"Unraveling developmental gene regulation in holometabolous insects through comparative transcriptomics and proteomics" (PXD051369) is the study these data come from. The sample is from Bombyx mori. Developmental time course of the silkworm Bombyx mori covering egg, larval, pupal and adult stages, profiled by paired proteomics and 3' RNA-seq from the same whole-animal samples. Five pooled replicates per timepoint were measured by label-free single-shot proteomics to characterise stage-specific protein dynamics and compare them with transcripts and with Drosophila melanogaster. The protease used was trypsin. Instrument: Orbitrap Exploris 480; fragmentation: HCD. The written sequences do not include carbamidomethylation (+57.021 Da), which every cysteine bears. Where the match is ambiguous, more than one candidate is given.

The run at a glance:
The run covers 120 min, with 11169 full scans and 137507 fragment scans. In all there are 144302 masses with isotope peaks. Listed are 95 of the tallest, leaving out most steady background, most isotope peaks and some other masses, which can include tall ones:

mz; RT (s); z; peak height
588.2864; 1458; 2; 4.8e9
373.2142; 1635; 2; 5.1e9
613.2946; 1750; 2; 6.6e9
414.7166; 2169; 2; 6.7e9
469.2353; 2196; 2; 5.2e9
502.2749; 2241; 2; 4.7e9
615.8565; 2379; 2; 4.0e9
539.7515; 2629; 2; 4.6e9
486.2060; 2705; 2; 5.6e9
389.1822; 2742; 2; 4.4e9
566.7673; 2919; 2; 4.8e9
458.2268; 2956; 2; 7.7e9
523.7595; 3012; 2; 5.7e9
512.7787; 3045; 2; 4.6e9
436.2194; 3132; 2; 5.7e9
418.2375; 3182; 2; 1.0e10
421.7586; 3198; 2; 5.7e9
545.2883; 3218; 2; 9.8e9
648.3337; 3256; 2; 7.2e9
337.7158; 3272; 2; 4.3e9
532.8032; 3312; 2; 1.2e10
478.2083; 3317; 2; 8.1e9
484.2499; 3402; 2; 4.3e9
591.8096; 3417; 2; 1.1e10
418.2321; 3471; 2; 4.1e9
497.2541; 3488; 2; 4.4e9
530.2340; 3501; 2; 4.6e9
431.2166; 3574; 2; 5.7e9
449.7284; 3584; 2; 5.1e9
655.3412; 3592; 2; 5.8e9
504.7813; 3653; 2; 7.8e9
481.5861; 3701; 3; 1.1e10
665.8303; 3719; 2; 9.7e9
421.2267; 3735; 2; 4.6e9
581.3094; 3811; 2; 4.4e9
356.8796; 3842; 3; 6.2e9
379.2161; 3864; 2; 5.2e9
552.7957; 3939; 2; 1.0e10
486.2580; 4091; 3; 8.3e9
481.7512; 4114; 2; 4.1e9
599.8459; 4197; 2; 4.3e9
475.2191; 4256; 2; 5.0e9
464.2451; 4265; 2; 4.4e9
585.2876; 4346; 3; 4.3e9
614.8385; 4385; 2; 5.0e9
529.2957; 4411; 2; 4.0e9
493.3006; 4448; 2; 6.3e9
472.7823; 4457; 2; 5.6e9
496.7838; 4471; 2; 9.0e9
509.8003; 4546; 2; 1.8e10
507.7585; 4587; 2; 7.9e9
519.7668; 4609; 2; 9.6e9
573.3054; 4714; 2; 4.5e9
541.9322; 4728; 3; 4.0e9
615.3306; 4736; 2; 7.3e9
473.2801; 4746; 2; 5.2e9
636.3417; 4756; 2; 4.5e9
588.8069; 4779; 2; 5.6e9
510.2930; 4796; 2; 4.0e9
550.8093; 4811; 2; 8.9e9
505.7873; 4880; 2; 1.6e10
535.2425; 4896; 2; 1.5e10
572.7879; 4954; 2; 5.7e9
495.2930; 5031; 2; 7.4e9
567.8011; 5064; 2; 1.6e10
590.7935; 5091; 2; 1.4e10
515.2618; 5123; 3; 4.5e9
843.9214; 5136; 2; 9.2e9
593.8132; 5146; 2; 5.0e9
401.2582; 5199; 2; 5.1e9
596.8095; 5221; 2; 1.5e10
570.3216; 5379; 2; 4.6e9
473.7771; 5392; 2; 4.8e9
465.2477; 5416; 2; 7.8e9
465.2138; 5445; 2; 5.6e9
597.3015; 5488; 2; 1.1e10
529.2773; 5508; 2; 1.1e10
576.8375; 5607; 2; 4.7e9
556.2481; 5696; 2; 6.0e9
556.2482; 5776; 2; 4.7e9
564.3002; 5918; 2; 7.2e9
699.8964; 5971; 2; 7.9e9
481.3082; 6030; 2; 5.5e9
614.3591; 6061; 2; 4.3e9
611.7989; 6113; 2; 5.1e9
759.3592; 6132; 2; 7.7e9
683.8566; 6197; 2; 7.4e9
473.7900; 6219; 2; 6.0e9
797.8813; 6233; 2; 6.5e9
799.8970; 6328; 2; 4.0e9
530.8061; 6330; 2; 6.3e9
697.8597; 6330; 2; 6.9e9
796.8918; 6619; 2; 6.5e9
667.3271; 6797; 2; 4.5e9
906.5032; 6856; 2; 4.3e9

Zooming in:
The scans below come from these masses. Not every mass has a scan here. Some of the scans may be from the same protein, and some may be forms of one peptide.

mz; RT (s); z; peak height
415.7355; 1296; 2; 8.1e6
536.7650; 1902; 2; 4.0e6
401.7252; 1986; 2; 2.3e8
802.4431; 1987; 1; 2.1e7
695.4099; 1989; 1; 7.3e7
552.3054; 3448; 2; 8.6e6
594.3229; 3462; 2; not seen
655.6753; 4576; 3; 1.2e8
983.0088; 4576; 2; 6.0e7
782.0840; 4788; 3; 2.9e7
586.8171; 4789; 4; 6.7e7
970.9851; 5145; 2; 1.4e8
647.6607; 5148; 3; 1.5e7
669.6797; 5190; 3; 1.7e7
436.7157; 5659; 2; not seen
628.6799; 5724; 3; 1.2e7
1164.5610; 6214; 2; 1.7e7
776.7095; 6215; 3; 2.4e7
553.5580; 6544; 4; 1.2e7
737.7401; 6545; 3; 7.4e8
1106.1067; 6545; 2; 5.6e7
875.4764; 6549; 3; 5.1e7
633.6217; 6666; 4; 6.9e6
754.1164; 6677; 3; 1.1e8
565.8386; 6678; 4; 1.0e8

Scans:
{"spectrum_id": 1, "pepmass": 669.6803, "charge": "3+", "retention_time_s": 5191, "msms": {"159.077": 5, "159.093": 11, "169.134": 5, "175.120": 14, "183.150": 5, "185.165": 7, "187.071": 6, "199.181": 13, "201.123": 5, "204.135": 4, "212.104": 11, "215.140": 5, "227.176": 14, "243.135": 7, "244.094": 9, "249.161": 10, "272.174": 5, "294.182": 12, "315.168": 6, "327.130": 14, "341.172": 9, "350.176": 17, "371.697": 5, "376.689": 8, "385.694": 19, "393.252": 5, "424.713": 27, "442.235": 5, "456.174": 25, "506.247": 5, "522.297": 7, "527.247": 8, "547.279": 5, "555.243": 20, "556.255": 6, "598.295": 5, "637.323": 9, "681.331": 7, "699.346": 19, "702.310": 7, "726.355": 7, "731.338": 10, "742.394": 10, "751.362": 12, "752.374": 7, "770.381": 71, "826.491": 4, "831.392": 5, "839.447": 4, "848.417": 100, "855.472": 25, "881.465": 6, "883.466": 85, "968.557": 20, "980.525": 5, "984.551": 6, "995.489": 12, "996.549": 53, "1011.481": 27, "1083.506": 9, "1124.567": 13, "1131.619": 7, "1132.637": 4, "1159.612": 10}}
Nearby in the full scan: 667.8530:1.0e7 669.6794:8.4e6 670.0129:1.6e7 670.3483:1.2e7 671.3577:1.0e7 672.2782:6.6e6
Best hit: [Acetyl]-TSRPNTAILYPNDEVFK
How sure: medium, 80%
Other candidates: none found
From: transketolase (692848, Q2F645), if the peptide is right
Fragment assignments: 199.181 int(IL-CO); 212.104 int(PN); 227.176 int(IL); 294.182 y2; 327.130 int(PND); 341.172 b6-H2O++; 350.176 b6++; 376.689 b7-H2O++; 385.694 b7++; 393.252 y3; 424.713 y7++; 442.235 b8++; 456.174 int(PNDE); 506.247 y8++; 522.297 y4; 555.243 int(PNDEV); 598.295 b5; 637.323 y5; 681.331 b6-H2O; 699.346 b6; 702.310 int(PNDEVF); 751.362 y6; 752.374 b7-H2O; 770.381 b7; 831.392 y7-NH3; 848.417 y7; 855.472 a8; 883.466 b8; 968.557 a9; 996.549 b9; 1011.481 y8; 1124.567 y9; 1131.619 a10; 1159.612 b10

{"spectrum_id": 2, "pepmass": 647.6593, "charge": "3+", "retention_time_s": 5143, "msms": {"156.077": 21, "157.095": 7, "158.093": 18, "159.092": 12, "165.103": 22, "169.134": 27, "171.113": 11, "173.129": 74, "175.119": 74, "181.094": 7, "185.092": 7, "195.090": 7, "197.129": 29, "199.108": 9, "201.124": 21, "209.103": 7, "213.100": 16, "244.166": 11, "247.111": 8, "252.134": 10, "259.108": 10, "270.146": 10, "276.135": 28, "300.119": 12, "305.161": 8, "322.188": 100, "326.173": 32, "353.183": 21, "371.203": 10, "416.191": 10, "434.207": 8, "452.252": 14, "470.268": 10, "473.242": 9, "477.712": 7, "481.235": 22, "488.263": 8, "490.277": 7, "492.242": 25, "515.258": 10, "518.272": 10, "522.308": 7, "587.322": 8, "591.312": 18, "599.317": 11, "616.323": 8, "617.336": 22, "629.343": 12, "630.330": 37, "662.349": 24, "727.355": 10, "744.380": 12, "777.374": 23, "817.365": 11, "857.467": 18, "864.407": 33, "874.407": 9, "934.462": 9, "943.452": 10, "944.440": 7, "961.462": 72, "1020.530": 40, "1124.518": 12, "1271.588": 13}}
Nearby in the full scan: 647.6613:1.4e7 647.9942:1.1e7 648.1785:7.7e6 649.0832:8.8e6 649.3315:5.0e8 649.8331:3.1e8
Best hit: TVPTATVFYPSDAVSTER
How sure: high, 99%
Other candidates: none found
From: transketolase (692848, Q2F645)
Fragment assignments: 158.093 y1-NH3; 169.134 int(VP-CO); 171.113 int(AV); 173.129 a2; 175.119 y1; 185.092 int(PS); 197.129 int(VP); 199.108 int(PT); 201.124 b2; 252.134 int(PTA-H2O); 270.146 int(PTA); 300.119 int(PSD); 452.252 b5-H2O; 481.235 y9++; 492.242 y4; 591.312 y5; 617.336 int(PTATVF); 662.349 y6; 727.355 y13-H2O++; 777.374 y7; 864.407 y8; 943.452 y9-H2O; 944.440 y9-NH3; 961.462 y9; 1124.518 y10; 1271.588 y11

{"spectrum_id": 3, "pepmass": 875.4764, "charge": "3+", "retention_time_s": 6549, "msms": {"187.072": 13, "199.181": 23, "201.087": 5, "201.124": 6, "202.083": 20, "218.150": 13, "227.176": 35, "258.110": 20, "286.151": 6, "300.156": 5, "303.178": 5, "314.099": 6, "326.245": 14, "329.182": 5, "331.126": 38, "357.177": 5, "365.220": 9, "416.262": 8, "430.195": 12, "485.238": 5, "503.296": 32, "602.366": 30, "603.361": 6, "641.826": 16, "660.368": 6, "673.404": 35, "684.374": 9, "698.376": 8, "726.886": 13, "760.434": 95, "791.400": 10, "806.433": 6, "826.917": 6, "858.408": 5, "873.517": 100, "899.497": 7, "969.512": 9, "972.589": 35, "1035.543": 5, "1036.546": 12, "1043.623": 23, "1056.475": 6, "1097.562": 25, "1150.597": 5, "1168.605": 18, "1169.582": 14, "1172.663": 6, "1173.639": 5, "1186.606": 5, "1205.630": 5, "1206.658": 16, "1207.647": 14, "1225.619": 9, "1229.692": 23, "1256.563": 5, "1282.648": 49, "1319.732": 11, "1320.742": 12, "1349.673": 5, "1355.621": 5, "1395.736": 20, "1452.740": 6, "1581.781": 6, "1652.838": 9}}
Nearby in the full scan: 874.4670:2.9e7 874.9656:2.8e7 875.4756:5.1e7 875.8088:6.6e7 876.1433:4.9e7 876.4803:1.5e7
Best hit: ILVVEDHYQAGGIGEAVLSAVSLQR
How sure: high, 99%
Other candidates: none found
From: transketolase (692848, Q2F645)
Fragment assignments: 187.072 int(GE); 199.181 a2; 201.087 int(EA); 201.124 int(LS); 227.176 b2; 258.110 int(GEA); 286.151 y2-NH3; 300.156 int(IGE); 303.178 y2; 326.245 b3; 329.182 int(SLQ); 357.177 int(GIGE); 416.262 y3; 503.296 y4; 602.366 y5; 641.826 b12++; 673.404 y6; 698.376 b13++; 726.886 b14++; 760.434 y7; 791.400 b15++; 806.433 b7; 826.917 b16++; 873.517 y8; 969.512 b8; 972.589 y9; 1043.623 y10; 1097.562 b9; 1150.597 b10-H2O; 1168.605 b10; 1172.663 y11; 1225.619 b11; 1229.692 y12; 1282.648 b12; 1395.736 b13; 1452.740 b14; 1581.781 b15; 1652.838 b16

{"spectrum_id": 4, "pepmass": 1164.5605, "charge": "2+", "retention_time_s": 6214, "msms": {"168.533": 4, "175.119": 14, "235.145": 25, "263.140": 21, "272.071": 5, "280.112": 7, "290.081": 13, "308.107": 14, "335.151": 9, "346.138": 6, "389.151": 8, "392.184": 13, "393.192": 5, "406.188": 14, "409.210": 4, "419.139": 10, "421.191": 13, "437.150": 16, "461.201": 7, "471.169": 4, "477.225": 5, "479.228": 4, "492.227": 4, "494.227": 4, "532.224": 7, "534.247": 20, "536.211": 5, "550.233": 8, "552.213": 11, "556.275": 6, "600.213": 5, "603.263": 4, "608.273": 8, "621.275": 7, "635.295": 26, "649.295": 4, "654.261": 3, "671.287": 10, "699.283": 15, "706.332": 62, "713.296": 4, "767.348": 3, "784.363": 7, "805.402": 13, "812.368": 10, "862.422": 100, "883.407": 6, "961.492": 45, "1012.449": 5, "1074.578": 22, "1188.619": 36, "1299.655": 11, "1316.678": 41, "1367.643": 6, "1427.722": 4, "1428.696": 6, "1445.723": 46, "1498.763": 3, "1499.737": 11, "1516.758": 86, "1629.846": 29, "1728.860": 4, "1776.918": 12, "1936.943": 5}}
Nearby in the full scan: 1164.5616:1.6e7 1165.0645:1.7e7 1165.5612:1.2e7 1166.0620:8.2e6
Best hit: YVECFIAEQNLVGVATGAACR
How sure: high, 99%
Other candidates: none found
From: transketolase (692848, Q2F645)
Fragment assignments: 175.119 y1; 235.145 a2; 263.140 b2; 272.071 int(EC-H2O); 280.112 int(CF-CO); 290.081 int(EC); 308.107 int(CF); 335.151 y2; 389.151 int(VEC); 392.184 b3; 406.188 y3; 419.139 int(ECF-H2O); 421.191 int(CFI); 437.150 int(ECF); 477.225 y4; 492.227 int(CFIA); 534.247 y5; 550.233 int(ECFI); 552.213 b4; 635.295 y6; 671.287 a5; 699.283 b5; 706.332 y7; 805.402 y8; 812.368 b6; 862.422 y9; 883.407 b7; 961.492 y10; 1012.449 b8; 1074.578 y11; 1188.619 y12; 1299.655 y13-NH3; 1316.678 y13; 1367.643 b11; 1427.722 y14-H2O; 1428.696 y14-NH3; 1445.723 y14; 1499.737 y15-NH3; 1516.758 y15; 1629.846 y16; 1776.918 y17; 1936.943 y18

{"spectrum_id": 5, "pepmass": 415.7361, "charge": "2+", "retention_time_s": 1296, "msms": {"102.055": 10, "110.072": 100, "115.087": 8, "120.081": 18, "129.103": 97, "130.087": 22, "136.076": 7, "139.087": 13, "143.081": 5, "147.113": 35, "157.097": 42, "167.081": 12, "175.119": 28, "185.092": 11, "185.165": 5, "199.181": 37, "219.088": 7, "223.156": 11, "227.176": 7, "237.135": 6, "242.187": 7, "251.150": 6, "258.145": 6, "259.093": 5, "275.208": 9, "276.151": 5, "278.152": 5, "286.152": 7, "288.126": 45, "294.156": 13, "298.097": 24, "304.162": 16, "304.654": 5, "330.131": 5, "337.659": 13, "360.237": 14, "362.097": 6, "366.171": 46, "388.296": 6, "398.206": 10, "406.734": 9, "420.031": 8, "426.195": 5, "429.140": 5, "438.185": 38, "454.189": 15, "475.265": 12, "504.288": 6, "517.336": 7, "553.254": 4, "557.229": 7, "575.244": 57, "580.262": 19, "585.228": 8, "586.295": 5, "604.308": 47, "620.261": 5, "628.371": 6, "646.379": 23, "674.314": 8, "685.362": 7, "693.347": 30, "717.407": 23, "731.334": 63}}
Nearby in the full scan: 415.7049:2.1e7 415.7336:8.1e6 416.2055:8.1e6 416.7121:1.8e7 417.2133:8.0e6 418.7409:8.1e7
Best hit: [Acetyl]-AAEELKK
How sure: fairly high, 85%
Other candidates: none found
From: transketolase (692848, Q2F645)
Fragment assignments: 102.055 imm(E); 129.103 y1-H2O; 130.087 y1-NH3; 147.113 y1; 157.097 a2; 167.081 b2-H2O; 185.092 b2; 275.208 y2; 388.296 y3; 406.734 parent-H2O++; 517.336 y4; 628.371 y5-H2O; 646.379 y5; 717.407 y6

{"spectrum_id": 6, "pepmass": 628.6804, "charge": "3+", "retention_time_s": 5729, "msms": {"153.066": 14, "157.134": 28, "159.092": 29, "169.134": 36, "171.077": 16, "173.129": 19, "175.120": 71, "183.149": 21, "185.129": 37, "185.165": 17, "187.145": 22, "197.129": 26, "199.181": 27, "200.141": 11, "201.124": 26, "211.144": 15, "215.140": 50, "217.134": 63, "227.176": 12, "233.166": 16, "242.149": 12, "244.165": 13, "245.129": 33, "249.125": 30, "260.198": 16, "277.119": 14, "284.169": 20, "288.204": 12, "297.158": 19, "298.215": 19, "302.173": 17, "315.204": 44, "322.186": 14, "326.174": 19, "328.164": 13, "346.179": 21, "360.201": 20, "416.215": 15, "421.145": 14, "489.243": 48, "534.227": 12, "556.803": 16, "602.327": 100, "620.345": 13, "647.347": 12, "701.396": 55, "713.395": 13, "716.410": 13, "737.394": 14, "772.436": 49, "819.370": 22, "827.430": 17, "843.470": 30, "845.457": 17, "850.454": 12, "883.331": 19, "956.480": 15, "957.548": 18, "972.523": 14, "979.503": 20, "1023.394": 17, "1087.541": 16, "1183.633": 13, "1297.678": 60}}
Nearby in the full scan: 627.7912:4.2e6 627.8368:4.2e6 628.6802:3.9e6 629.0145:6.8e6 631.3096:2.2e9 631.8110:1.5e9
Best hit: PFTIKPLDEAAVLENAR
How sure: high, 99%
Other candidates: none found
From: transketolase (692848, Q2F645)
Fragment assignments: 175.120 y1; 183.149 int(PL-CO); 187.145 int(TI-CO); 197.129 int(TI-H2O); 211.144 int(PL); 215.140 int(TI); 217.134 a2; 242.149 int(AAV); 245.129 b2; 249.125 int(FT); 326.174 int(PLD); 328.164 b3-H2O; 346.179 b3; 360.201 y3; 489.243 y4; 556.803 b10++; 602.327 y5; 701.396 y6; 713.395 y13++; 772.436 y7; 843.470 y8; 972.523 y9; 1087.541 y10; 1183.633 b11; 1297.678 y12

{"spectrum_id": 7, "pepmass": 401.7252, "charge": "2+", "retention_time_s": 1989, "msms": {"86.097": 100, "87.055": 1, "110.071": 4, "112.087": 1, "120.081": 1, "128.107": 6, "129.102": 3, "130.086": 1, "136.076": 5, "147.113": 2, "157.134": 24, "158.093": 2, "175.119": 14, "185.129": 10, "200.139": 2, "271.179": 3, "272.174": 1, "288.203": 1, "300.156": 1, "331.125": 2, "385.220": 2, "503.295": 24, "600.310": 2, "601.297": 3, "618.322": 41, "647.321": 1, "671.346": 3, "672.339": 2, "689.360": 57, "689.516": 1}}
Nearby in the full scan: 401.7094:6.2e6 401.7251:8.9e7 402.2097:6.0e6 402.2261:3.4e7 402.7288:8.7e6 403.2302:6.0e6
Best hit: IADTNLR
How sure: high, 99%
Other candidates: none found
From: transketolase (692848, Q2F645)
Fragment assignments: 86.097 imm(L/I); 87.055 imm(N); 112.087 imm(R-NH3); 157.134 a2; 158.093 y1-NH3; 175.119 y1; 185.129 b2; 271.179 y2-NH3; 288.203 y2; 300.156 b3; 331.125 int(DTN); 385.220 y3-NH3; 503.295 y4; 600.310 y5-H2O; 601.297 y5-NH3; 618.322 y5; 671.346 y6-H2O; 672.339 y6-NH3; 689.360 y6

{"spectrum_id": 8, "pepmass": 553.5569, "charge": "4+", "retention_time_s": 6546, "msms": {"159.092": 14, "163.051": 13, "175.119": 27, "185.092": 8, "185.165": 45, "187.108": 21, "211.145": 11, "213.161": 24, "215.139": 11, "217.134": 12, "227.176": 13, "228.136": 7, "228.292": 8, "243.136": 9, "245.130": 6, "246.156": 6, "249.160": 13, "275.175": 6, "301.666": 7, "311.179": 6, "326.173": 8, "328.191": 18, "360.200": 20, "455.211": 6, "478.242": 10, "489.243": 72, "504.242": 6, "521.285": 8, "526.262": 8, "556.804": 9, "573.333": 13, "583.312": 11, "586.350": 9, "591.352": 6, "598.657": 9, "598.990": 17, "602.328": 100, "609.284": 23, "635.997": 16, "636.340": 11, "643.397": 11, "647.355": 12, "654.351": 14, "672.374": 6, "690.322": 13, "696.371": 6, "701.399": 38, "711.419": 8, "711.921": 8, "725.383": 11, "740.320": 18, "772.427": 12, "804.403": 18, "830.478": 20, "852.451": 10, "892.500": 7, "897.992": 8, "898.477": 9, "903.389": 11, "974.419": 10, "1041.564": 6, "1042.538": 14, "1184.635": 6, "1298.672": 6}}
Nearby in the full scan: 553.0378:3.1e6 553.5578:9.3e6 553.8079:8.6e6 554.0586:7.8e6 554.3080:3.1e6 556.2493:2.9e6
Compared with scan 6, the neutral mass is about 327.18 Da heavier. Recurring here: that scan's y1, y3, y4, y5, y6 and y7.
Best hit: VLDPFTIKPLDEAAVLENAR
How sure: fairly high, 90%
Other candidates: none found
From: transketolase (692848, Q2F645)
Fragment assignments: 175.119 y1; 185.165 a2; 211.145 int(PL); 213.161 b2; 215.139 int(TI); 217.134 int(PF-CO); 243.136 int(LE); 245.130 int(PF); 246.156 y2; 301.666 y5++; 326.173 int(LDP); 328.191 b3; 360.200 y3; 478.242 y9-NH3++; 489.243 y4; 602.328 y5; 701.399 y6; 772.427 y7

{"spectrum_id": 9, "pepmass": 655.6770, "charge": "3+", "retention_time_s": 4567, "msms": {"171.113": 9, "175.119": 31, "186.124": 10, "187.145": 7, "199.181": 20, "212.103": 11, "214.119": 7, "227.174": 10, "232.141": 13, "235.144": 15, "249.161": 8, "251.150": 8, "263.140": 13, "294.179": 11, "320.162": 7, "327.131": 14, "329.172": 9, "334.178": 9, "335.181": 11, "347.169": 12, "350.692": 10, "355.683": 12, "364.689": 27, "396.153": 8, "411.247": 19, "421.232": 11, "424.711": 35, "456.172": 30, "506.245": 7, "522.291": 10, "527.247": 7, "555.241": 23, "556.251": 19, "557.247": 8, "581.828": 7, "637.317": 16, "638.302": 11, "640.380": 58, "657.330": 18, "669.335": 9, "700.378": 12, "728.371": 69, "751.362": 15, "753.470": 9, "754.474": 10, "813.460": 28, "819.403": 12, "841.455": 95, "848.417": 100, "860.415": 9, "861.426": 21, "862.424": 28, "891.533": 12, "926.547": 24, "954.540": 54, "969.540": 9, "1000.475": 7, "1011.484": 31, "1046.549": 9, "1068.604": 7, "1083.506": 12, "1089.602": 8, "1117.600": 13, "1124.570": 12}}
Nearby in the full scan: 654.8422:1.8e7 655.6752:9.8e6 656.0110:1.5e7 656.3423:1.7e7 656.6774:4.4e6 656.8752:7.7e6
Best hit: TSRPNTAILYPNDEVFK
How sure: high, 99%
Other candidates: none found
From: transketolase (692848, Q2F645)
Fragment assignments: 199.181 int(IL-CO); 212.103 int(PN); 227.174 int(IL); 294.179 y2; 320.162 b6-H2O++; 327.131 int(PND); 329.172 b6++; 355.683 b7-H2O++; 364.689 b7++; 421.232 b8++; 424.711 y7++; 456.172 int(PNDE); 506.245 y8++; 522.291 y4; 555.241 int(PNDEV); 637.317 y5; 657.330 b6; 700.378 a7; 728.371 b7; 751.362 y6; 813.460 a8; 841.455 b8; 848.417 y7; 926.547 a9; 954.540 b9; 1011.484 y8; 1089.602 a10; 1117.600 b10; 1124.570 y9

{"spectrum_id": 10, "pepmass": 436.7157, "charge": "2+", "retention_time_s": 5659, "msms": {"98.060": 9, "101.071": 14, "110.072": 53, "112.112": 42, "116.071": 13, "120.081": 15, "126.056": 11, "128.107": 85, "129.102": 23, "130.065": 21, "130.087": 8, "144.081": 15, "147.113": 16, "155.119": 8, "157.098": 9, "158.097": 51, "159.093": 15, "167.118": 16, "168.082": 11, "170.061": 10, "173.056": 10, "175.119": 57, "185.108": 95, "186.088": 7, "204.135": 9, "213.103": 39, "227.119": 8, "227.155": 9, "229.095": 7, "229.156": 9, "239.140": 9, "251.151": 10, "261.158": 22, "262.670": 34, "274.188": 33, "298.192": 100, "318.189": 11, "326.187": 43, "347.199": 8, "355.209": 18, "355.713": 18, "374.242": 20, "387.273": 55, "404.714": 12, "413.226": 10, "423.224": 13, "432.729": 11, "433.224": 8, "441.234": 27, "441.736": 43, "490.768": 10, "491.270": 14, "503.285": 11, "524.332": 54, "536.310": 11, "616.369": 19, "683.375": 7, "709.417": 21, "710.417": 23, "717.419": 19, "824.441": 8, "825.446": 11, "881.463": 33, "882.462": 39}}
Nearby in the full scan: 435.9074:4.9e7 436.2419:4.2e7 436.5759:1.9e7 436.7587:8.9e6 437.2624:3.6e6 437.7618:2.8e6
Best hit: unidentified

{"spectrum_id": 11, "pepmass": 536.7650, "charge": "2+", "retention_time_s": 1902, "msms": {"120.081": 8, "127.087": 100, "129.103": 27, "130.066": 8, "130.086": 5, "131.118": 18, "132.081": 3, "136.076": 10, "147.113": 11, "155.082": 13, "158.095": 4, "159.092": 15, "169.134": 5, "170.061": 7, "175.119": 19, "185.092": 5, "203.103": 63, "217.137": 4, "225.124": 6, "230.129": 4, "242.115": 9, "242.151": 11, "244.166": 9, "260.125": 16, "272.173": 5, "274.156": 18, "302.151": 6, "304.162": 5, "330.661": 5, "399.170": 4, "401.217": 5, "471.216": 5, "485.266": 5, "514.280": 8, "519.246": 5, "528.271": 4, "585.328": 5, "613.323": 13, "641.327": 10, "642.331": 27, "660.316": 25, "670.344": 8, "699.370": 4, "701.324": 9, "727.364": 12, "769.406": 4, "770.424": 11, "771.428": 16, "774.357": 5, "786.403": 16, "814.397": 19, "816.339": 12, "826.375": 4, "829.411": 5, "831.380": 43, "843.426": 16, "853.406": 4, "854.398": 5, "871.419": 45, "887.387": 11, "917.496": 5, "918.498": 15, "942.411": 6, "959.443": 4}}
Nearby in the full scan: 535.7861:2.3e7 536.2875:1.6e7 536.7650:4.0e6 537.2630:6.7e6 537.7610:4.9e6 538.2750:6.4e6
Best hit: LQGNPCVER
How sure: high, 99%
Other candidates: none found
From: Elongator complex protein 5 (101742600, A0A8R1WIN9)
Fragment assignments: 158.095 y1-NH3; 175.119 y1; 225.124 b2-NH3; 242.151 b2; 304.162 y2; 330.661 y5++; 471.216 y8-H2O++; 660.316 y5; 774.357 y6; 831.380 y7; 942.411 y8-NH3; 959.443 y8

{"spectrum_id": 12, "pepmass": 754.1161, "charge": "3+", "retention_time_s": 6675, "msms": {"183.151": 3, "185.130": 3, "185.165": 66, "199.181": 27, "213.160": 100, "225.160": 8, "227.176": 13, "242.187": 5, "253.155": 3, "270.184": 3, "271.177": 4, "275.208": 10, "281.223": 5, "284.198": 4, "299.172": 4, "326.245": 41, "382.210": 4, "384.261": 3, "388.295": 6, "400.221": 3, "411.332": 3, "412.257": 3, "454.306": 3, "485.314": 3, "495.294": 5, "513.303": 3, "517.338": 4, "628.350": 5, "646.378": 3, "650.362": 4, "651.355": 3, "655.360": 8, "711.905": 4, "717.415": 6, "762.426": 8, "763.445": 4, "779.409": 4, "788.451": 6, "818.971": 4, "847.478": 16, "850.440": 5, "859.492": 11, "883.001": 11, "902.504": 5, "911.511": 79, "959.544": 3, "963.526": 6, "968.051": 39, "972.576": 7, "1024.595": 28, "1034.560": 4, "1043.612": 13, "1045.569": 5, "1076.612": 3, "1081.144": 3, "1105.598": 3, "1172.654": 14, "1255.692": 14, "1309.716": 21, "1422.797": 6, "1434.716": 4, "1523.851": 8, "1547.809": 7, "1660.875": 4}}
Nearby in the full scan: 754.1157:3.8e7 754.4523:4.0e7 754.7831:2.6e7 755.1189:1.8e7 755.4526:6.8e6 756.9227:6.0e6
Against scan 5, the neutral mass is about 1429.87 Da heavier. Recurring here: scan 5's y2, y3, y4, y5 and y6.
Best hit: VLLIGAGITLHEALAAAEELKK
How sure: high, 99%
Other candidates: none found
From: transketolase (692848, Q2F645)
Fragment assignments: 185.130 int(AL); 185.165 a2; 199.181 int(LL-CO); 213.160 b2; 227.176 int(LL); 242.187 int(LK); 275.208 y2; 284.198 int(LIG); 299.172 int(IGAG); 326.245 b3; 388.295 y3; 513.303 y10-H2O++; 517.338 y4; 646.378 y5; 655.360 y12++; 711.905 y13++; 717.415 y6; 762.426 y14++; 788.451 y7; 818.971 y15++; 847.478 y16++; 859.492 y8; 883.001 y17++; 902.504 y18-H2O++; 911.511 y18++; 959.544 y19-NH3++; 968.051 y19++; 972.576 y9; 1024.595 y20++; 1043.612 y10; 1081.144 y21++; 1172.654 y11; 1309.716 y12; 1422.797 y13; 1523.851 y14

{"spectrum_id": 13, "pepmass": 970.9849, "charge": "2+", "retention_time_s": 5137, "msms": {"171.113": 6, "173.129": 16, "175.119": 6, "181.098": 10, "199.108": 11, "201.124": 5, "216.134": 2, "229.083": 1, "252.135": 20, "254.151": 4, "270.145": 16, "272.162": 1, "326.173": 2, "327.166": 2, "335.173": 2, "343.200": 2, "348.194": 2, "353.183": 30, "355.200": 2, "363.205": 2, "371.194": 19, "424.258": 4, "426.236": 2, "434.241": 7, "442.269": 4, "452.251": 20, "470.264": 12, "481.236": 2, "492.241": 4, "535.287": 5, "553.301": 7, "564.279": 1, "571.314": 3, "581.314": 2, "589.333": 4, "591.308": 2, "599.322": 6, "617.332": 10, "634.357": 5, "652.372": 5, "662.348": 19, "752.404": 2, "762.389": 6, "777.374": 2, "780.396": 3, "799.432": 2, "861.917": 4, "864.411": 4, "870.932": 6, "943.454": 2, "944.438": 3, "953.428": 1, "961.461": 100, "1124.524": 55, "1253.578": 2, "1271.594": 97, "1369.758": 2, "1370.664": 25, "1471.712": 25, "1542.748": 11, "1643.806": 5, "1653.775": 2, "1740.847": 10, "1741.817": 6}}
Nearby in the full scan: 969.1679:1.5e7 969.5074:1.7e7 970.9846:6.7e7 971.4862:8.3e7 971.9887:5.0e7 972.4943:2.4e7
Same neutral mass as scan 2, at another charge and at about the same time. The peaks in common include that scan's y5, y6, y7, y8, y9, y9++, y10 and y11.
Best hit: TVPTATVFYPSDAVSTER
How sure: high, 99%
Other candidates: none found
From: transketolase (692848, Q2F645)
Fragment assignments: 171.113 int(AV); 173.129 a2; 175.119 y1; 181.098 int(PT-H2O); 199.108 int(PT); 201.124 b2; 252.135 int(PTA-H2O); 254.151 int(ATV-H2O); 270.145 int(PTA); 272.162 int(ATV); 348.194 int(TVF); 371.194 int(PTAT); 442.269 a5; 452.251 b5-H2O; 470.264 b5; 481.236 y9++; 492.241 y4; 553.301 b6-H2O; 571.314 b6; 591.308 y5; 617.332 int(PTATVF); 652.372 b7-H2O; 662.348 y6; 777.374 y7; 799.432 b8-H2O; 861.917 y16-H2O++; 864.411 y8; 870.932 y16++; 943.454 y9-H2O; 944.438 y9-NH3; 961.461 y9; 1124.524 y10; 1253.578 y11-H2O; 1271.594 y11; 1370.664 y12; 1471.712 y13; 1542.748 y14; 1643.806 y15; 1740.847 y16

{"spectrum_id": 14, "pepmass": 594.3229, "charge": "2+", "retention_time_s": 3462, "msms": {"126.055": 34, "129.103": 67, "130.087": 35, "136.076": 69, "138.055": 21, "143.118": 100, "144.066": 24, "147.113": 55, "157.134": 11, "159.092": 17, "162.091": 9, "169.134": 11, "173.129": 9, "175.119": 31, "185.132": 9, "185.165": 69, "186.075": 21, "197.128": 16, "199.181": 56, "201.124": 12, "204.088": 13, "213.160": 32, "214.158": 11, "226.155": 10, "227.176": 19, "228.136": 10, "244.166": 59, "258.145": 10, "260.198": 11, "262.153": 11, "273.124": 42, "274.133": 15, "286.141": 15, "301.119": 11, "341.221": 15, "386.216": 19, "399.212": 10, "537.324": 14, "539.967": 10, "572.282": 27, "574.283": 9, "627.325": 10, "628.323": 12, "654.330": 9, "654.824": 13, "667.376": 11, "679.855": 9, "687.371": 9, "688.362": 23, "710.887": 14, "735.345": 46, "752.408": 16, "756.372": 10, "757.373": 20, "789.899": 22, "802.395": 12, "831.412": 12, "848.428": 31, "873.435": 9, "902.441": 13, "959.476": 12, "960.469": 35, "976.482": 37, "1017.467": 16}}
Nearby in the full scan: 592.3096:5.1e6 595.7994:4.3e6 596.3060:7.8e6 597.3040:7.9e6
Best hit: LLSADLSQDPK picked at isotope +1
How sure: high, 99%
Other candidates: none found
From: Unconventional myosin-Va (A0A8R2LZS8)
Fragment assignments: 129.103 y1-H2O; 130.087 y1-NH3; 147.113 y1; 199.181 a2; 226.155 y2-H2O; 227.176 b2; 244.166 y2; 574.283 y5; 687.371 y6; 802.395 y7; 873.435 y8; 960.469 y9

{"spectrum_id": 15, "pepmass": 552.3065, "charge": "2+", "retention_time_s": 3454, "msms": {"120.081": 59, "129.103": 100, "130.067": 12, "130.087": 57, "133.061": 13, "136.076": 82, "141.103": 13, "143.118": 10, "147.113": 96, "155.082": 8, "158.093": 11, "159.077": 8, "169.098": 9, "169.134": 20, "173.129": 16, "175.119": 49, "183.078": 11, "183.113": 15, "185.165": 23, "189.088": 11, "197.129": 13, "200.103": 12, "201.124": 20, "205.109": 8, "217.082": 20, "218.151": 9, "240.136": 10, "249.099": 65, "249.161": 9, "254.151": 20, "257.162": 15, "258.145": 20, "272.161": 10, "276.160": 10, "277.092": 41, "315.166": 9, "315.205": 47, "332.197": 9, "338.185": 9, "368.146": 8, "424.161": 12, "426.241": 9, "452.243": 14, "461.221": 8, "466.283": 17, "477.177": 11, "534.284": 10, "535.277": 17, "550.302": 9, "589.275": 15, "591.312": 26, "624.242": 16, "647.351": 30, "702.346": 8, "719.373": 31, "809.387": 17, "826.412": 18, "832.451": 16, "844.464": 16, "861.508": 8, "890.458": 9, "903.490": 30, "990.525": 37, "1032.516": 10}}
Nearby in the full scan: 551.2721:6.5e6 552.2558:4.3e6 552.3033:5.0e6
Best hit: ISALQSELSR
How sure: high, 99%
Other candidates: none found
From: Unconventional myosin-Va (A0A8R2LZS8)
Fragment assignments: 158.093 y1-NH3; 173.129 a2; 175.119 y1; 183.113 b2-H2O; 201.124 b2; 254.151 b3-H2O; 272.161 b3; 591.312 y5; 702.346 y6-NH3; 719.373 y6; 832.451 y7; 903.490 y8; 990.525 y9

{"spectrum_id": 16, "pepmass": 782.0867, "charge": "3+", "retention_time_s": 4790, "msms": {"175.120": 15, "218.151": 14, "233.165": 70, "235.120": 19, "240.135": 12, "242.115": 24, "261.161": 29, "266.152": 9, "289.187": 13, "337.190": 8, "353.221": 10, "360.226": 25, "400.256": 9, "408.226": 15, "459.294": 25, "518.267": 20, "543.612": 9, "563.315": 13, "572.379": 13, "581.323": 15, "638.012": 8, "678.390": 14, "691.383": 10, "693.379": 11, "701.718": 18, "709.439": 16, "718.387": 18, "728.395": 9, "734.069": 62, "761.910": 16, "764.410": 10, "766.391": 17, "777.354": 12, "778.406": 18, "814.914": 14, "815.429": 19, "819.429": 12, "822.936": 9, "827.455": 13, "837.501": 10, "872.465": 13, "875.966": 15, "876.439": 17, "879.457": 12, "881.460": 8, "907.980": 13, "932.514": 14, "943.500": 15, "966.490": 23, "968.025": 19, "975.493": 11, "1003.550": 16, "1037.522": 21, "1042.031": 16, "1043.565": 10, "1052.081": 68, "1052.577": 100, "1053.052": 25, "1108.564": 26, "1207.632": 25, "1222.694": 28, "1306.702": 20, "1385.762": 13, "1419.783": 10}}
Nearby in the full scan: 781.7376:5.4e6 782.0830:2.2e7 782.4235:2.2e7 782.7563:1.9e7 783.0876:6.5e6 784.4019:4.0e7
Best hit: SGPPAALLDHYGISQQHIVAAAK
How sure: high, 99%
Other candidates: none found
From: transketolase (692848, Q2F645)
Fragment assignments: 218.151 y2; 240.135 int(PAA); 242.115 b3; 266.152 int(PPA); 289.187 y3; 337.190 int(PPAA); 353.221 int(PAAL); 360.226 y4; 459.294 y5; 572.379 y6; 693.379 y13++; 701.718 y20+++; 709.439 y7; 734.069 y21+++; 761.910 y14++; 819.429 y15++; 837.501 y8; 875.966 y16++; 932.514 y17++; 943.500 b18++; 968.025 y18++; 1003.550 y19++; 1043.565 y20-NH3++; 1052.081 y20++; 1052.577 y10; 1222.694 y12; 1385.762 y13

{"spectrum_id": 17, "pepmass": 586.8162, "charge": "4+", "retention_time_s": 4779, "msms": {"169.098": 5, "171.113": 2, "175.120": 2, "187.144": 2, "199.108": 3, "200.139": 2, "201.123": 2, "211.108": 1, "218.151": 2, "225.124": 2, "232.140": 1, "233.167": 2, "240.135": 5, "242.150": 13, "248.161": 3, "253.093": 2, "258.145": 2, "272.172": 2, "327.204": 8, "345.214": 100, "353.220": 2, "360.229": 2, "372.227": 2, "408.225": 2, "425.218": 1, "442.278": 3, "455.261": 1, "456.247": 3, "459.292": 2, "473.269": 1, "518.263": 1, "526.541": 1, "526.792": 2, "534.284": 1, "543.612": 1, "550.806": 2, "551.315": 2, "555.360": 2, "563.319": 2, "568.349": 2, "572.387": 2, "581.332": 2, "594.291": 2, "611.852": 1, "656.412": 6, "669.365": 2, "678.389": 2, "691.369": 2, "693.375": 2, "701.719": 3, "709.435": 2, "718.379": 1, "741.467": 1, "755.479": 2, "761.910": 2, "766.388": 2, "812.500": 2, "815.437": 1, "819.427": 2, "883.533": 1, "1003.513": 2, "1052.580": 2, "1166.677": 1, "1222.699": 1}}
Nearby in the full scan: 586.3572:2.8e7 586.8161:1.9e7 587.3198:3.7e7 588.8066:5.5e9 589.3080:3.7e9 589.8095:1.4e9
Same neutral mass as scan 16, at another charge and at about the same time. Shared peaks include scan 16's y6, y7, y10, y12, y13++, y14++, y15++ and y20+++.
Best hit: SGPPAALLDHYGISQQHIVAAAK
How sure: fairly high, 90%
Other candidates: none found
From: transketolase (692848, Q2F645)
Fragment assignments: 200.139 y2-H2O; 201.123 y2-NH3; 218.151 y2; 360.229 y4; 459.292 y5; 526.541 y20++++; 526.792 y10++; 550.806 y21++++; 555.360 y6-NH3; 572.387 y6; 611.852 y12++; 669.365 y19+++; 693.375 y13++; 701.719 y20+++; 709.435 y7; 761.910 y14++; 819.427 y15++; 1052.580 y10; 1222.699 y12

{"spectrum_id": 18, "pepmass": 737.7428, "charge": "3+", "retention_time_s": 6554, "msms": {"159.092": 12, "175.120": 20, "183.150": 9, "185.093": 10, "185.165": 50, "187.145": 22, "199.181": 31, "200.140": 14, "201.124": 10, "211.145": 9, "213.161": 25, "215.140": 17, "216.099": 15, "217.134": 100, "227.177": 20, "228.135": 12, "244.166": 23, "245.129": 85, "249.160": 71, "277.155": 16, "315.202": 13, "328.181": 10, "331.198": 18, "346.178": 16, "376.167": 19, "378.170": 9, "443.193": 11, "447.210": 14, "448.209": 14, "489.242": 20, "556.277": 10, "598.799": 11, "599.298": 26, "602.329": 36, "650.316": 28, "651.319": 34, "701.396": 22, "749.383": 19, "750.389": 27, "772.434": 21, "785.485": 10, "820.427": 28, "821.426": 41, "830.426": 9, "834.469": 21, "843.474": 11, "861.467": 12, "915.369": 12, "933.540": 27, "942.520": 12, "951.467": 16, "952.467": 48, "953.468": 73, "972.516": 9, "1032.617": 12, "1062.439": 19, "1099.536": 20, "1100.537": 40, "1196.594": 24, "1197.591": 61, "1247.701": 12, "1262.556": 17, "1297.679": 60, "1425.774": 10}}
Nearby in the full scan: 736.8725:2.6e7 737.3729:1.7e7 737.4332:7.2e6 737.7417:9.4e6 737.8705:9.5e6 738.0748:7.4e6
Same neutral mass as scan 8, at another charge and at about the same time. The peaks in common include scan 8's b2, y1, y4, y5, y6 and y7.
Best hit: VLDPFTIKPLDEAAVLENAR
How sure: high, 99%
Other candidates: none found
From: transketolase (692848, Q2F645)
Fragment assignments: 175.120 y1; 185.165 a2; 213.161 b2; 245.129 y4++; 346.178 int(PFT); 489.242 y4; 602.329 y5; 701.396 y6; 772.434 y7; 843.474 y8; 942.520 y17++; 972.516 y9; 1297.679 y12; 1425.774 y13
Probably co-isolated: YLPFMAVGFDSPK, 2+, precursor 736.37. Ions: 244.166 y2; 277.155 b2; 331.198 y3; 650.316 y6; 749.383 y7; 820.427 y8; 951.467 y9

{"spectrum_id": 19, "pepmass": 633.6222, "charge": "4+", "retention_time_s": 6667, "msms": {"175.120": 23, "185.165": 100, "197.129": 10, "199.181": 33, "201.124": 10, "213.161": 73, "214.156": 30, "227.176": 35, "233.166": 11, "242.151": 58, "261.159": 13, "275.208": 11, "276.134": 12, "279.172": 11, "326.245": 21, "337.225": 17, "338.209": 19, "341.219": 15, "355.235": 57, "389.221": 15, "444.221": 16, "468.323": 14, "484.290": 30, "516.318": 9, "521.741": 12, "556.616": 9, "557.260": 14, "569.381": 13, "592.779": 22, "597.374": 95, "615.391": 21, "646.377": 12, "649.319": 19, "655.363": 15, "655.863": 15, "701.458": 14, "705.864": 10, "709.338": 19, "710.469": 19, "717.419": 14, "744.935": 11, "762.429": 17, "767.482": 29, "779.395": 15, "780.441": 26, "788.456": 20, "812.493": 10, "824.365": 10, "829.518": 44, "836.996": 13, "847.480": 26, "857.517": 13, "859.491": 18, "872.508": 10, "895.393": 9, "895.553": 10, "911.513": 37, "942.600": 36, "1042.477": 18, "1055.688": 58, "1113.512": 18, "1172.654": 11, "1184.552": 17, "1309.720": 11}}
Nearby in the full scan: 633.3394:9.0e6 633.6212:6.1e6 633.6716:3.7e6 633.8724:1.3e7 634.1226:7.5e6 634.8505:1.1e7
Compared with scan 12, the neutral mass is about 271.13 Da heavier. Shared peaks include that scan's y7, y8, y11, y12, y12++, y14++, y16++ and y18++. Shifted by that mass: that scan's b2 to 484.290 (b4 here), b3 to 597.374 (b5 here).
Best hit: DRVLLIGAGITLHEALAAAEELKK
How sure: high, 99%
Other candidates: none found
From: transketolase (692848, Q2F645)
Fragment assignments: 242.151 int(IGA); 275.208 y2; 326.245 int(VLL); 355.235 int(LIGA); 484.290 b4; 569.381 a5; 597.374 b5; 646.377 y5; 655.363 y12++; 655.863 y12++ 13C; 717.419 y6; 744.935 b14++; 762.429 y14++; 767.482 b7; 788.456 y7; 836.996 b16++; 847.480 y16++; 859.491 y8; 872.508 b17++; 911.513 y18++; 1172.654 y11; 1309.720 y12
Probably co-isolated: VLQFLLAAFADHQGPDR, 3+, precursor 633.34. Ions: 175.120 y1; 213.161 b2; 341.219 b3; 444.221 y4; 709.338 y6; 824.365 y7; 1042.477 y9; 1113.512 y10; 1184.552 y11

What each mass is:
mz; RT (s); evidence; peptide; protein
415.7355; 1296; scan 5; [Acetyl]-AAEELKK; transketolase (Q2F645)
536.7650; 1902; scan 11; LQGNPCVER; Elongator complex protein 5 (A0A8R1WIN9)
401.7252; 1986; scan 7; IADTNLR; transketolase (Q2F645)
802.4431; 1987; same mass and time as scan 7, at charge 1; IADTNLR; transketolase (Q2F645)
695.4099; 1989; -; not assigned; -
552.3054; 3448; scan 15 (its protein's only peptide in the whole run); ISALQSELSR; Unconventional myosin-Va (A0A8R2LZS8) (rests on one peptide)
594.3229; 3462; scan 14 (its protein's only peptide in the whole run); LLSADLSQDPK picked at isotope +1; Unconventional myosin-Va (A0A8R2LZS8) (rests on one peptide)
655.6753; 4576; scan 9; TSRPNTAILYPNDEVFK; transketolase (Q2F645)
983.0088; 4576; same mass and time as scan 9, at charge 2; TSRPNTAILYPNDEVFK; transketolase (Q2F645)
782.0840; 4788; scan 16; SGPPAALLDHYGISQQHIVAAAK; transketolase (Q2F645)
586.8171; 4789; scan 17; SGPPAALLDHYGISQQHIVAAAK; transketolase (Q2F645)
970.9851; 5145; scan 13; TVPTATVFYPSDAVSTER; transketolase (Q2F645)
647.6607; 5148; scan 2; TVPTATVFYPSDAVSTER; transketolase (Q2F645)
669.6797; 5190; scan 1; [Acetyl]-TSRPNTAILYPNDEVFK (uncertain); transketolase (Q2F645), if the peptide is right
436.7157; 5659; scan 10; not assigned; -
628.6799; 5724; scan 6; PFTIKPLDEAAVLENAR; transketolase (Q2F645)
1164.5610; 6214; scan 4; YVECFIAEQNLVGVATGAACR; transketolase (Q2F645)
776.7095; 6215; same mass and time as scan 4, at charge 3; YVECFIAEQNLVGVATGAACR; transketolase (Q2F645)
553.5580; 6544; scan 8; VLDPFTIKPLDEAAVLENAR; transketolase (Q2F645)
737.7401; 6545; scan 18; VLDPFTIKPLDEAAVLENAR; transketolase (Q2F645)
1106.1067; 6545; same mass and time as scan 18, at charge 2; VLDPFTIKPLDEAAVLENAR; transketolase (Q2F645)
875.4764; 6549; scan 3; ILVVEDHYQAGGIGEAVLSAVSLQR; transketolase (Q2F645)
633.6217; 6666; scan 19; DRVLLIGAGITLHEALAAAEELKK; transketolase (Q2F645)
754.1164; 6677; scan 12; VLLIGAGITLHEALAAAEELKK; transketolase (Q2F645)
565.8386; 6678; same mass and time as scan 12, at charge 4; VLLIGAGITLHEALAAAEELKK; transketolase (Q2F645)

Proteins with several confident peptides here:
- Scans 2, 3, 4, 5, 6, 7, 8, 9, 12, 13, 16, 17, 18 and 19: 11 peptides of transketolase (692848, Q2F645). These scans cover residues 328-334, 359-379, 439-456, 472-488, 501-524, 531-550, 556-580 and 595-617 of its 622 residues. Scan 1 may belong here too.
- Scans 14 and 15: 2 peptides of Unconventional myosin-Va (A0A8R2LZS8). These scans cover residues 1164-1173 and 1345-1355 of its 1827 residues.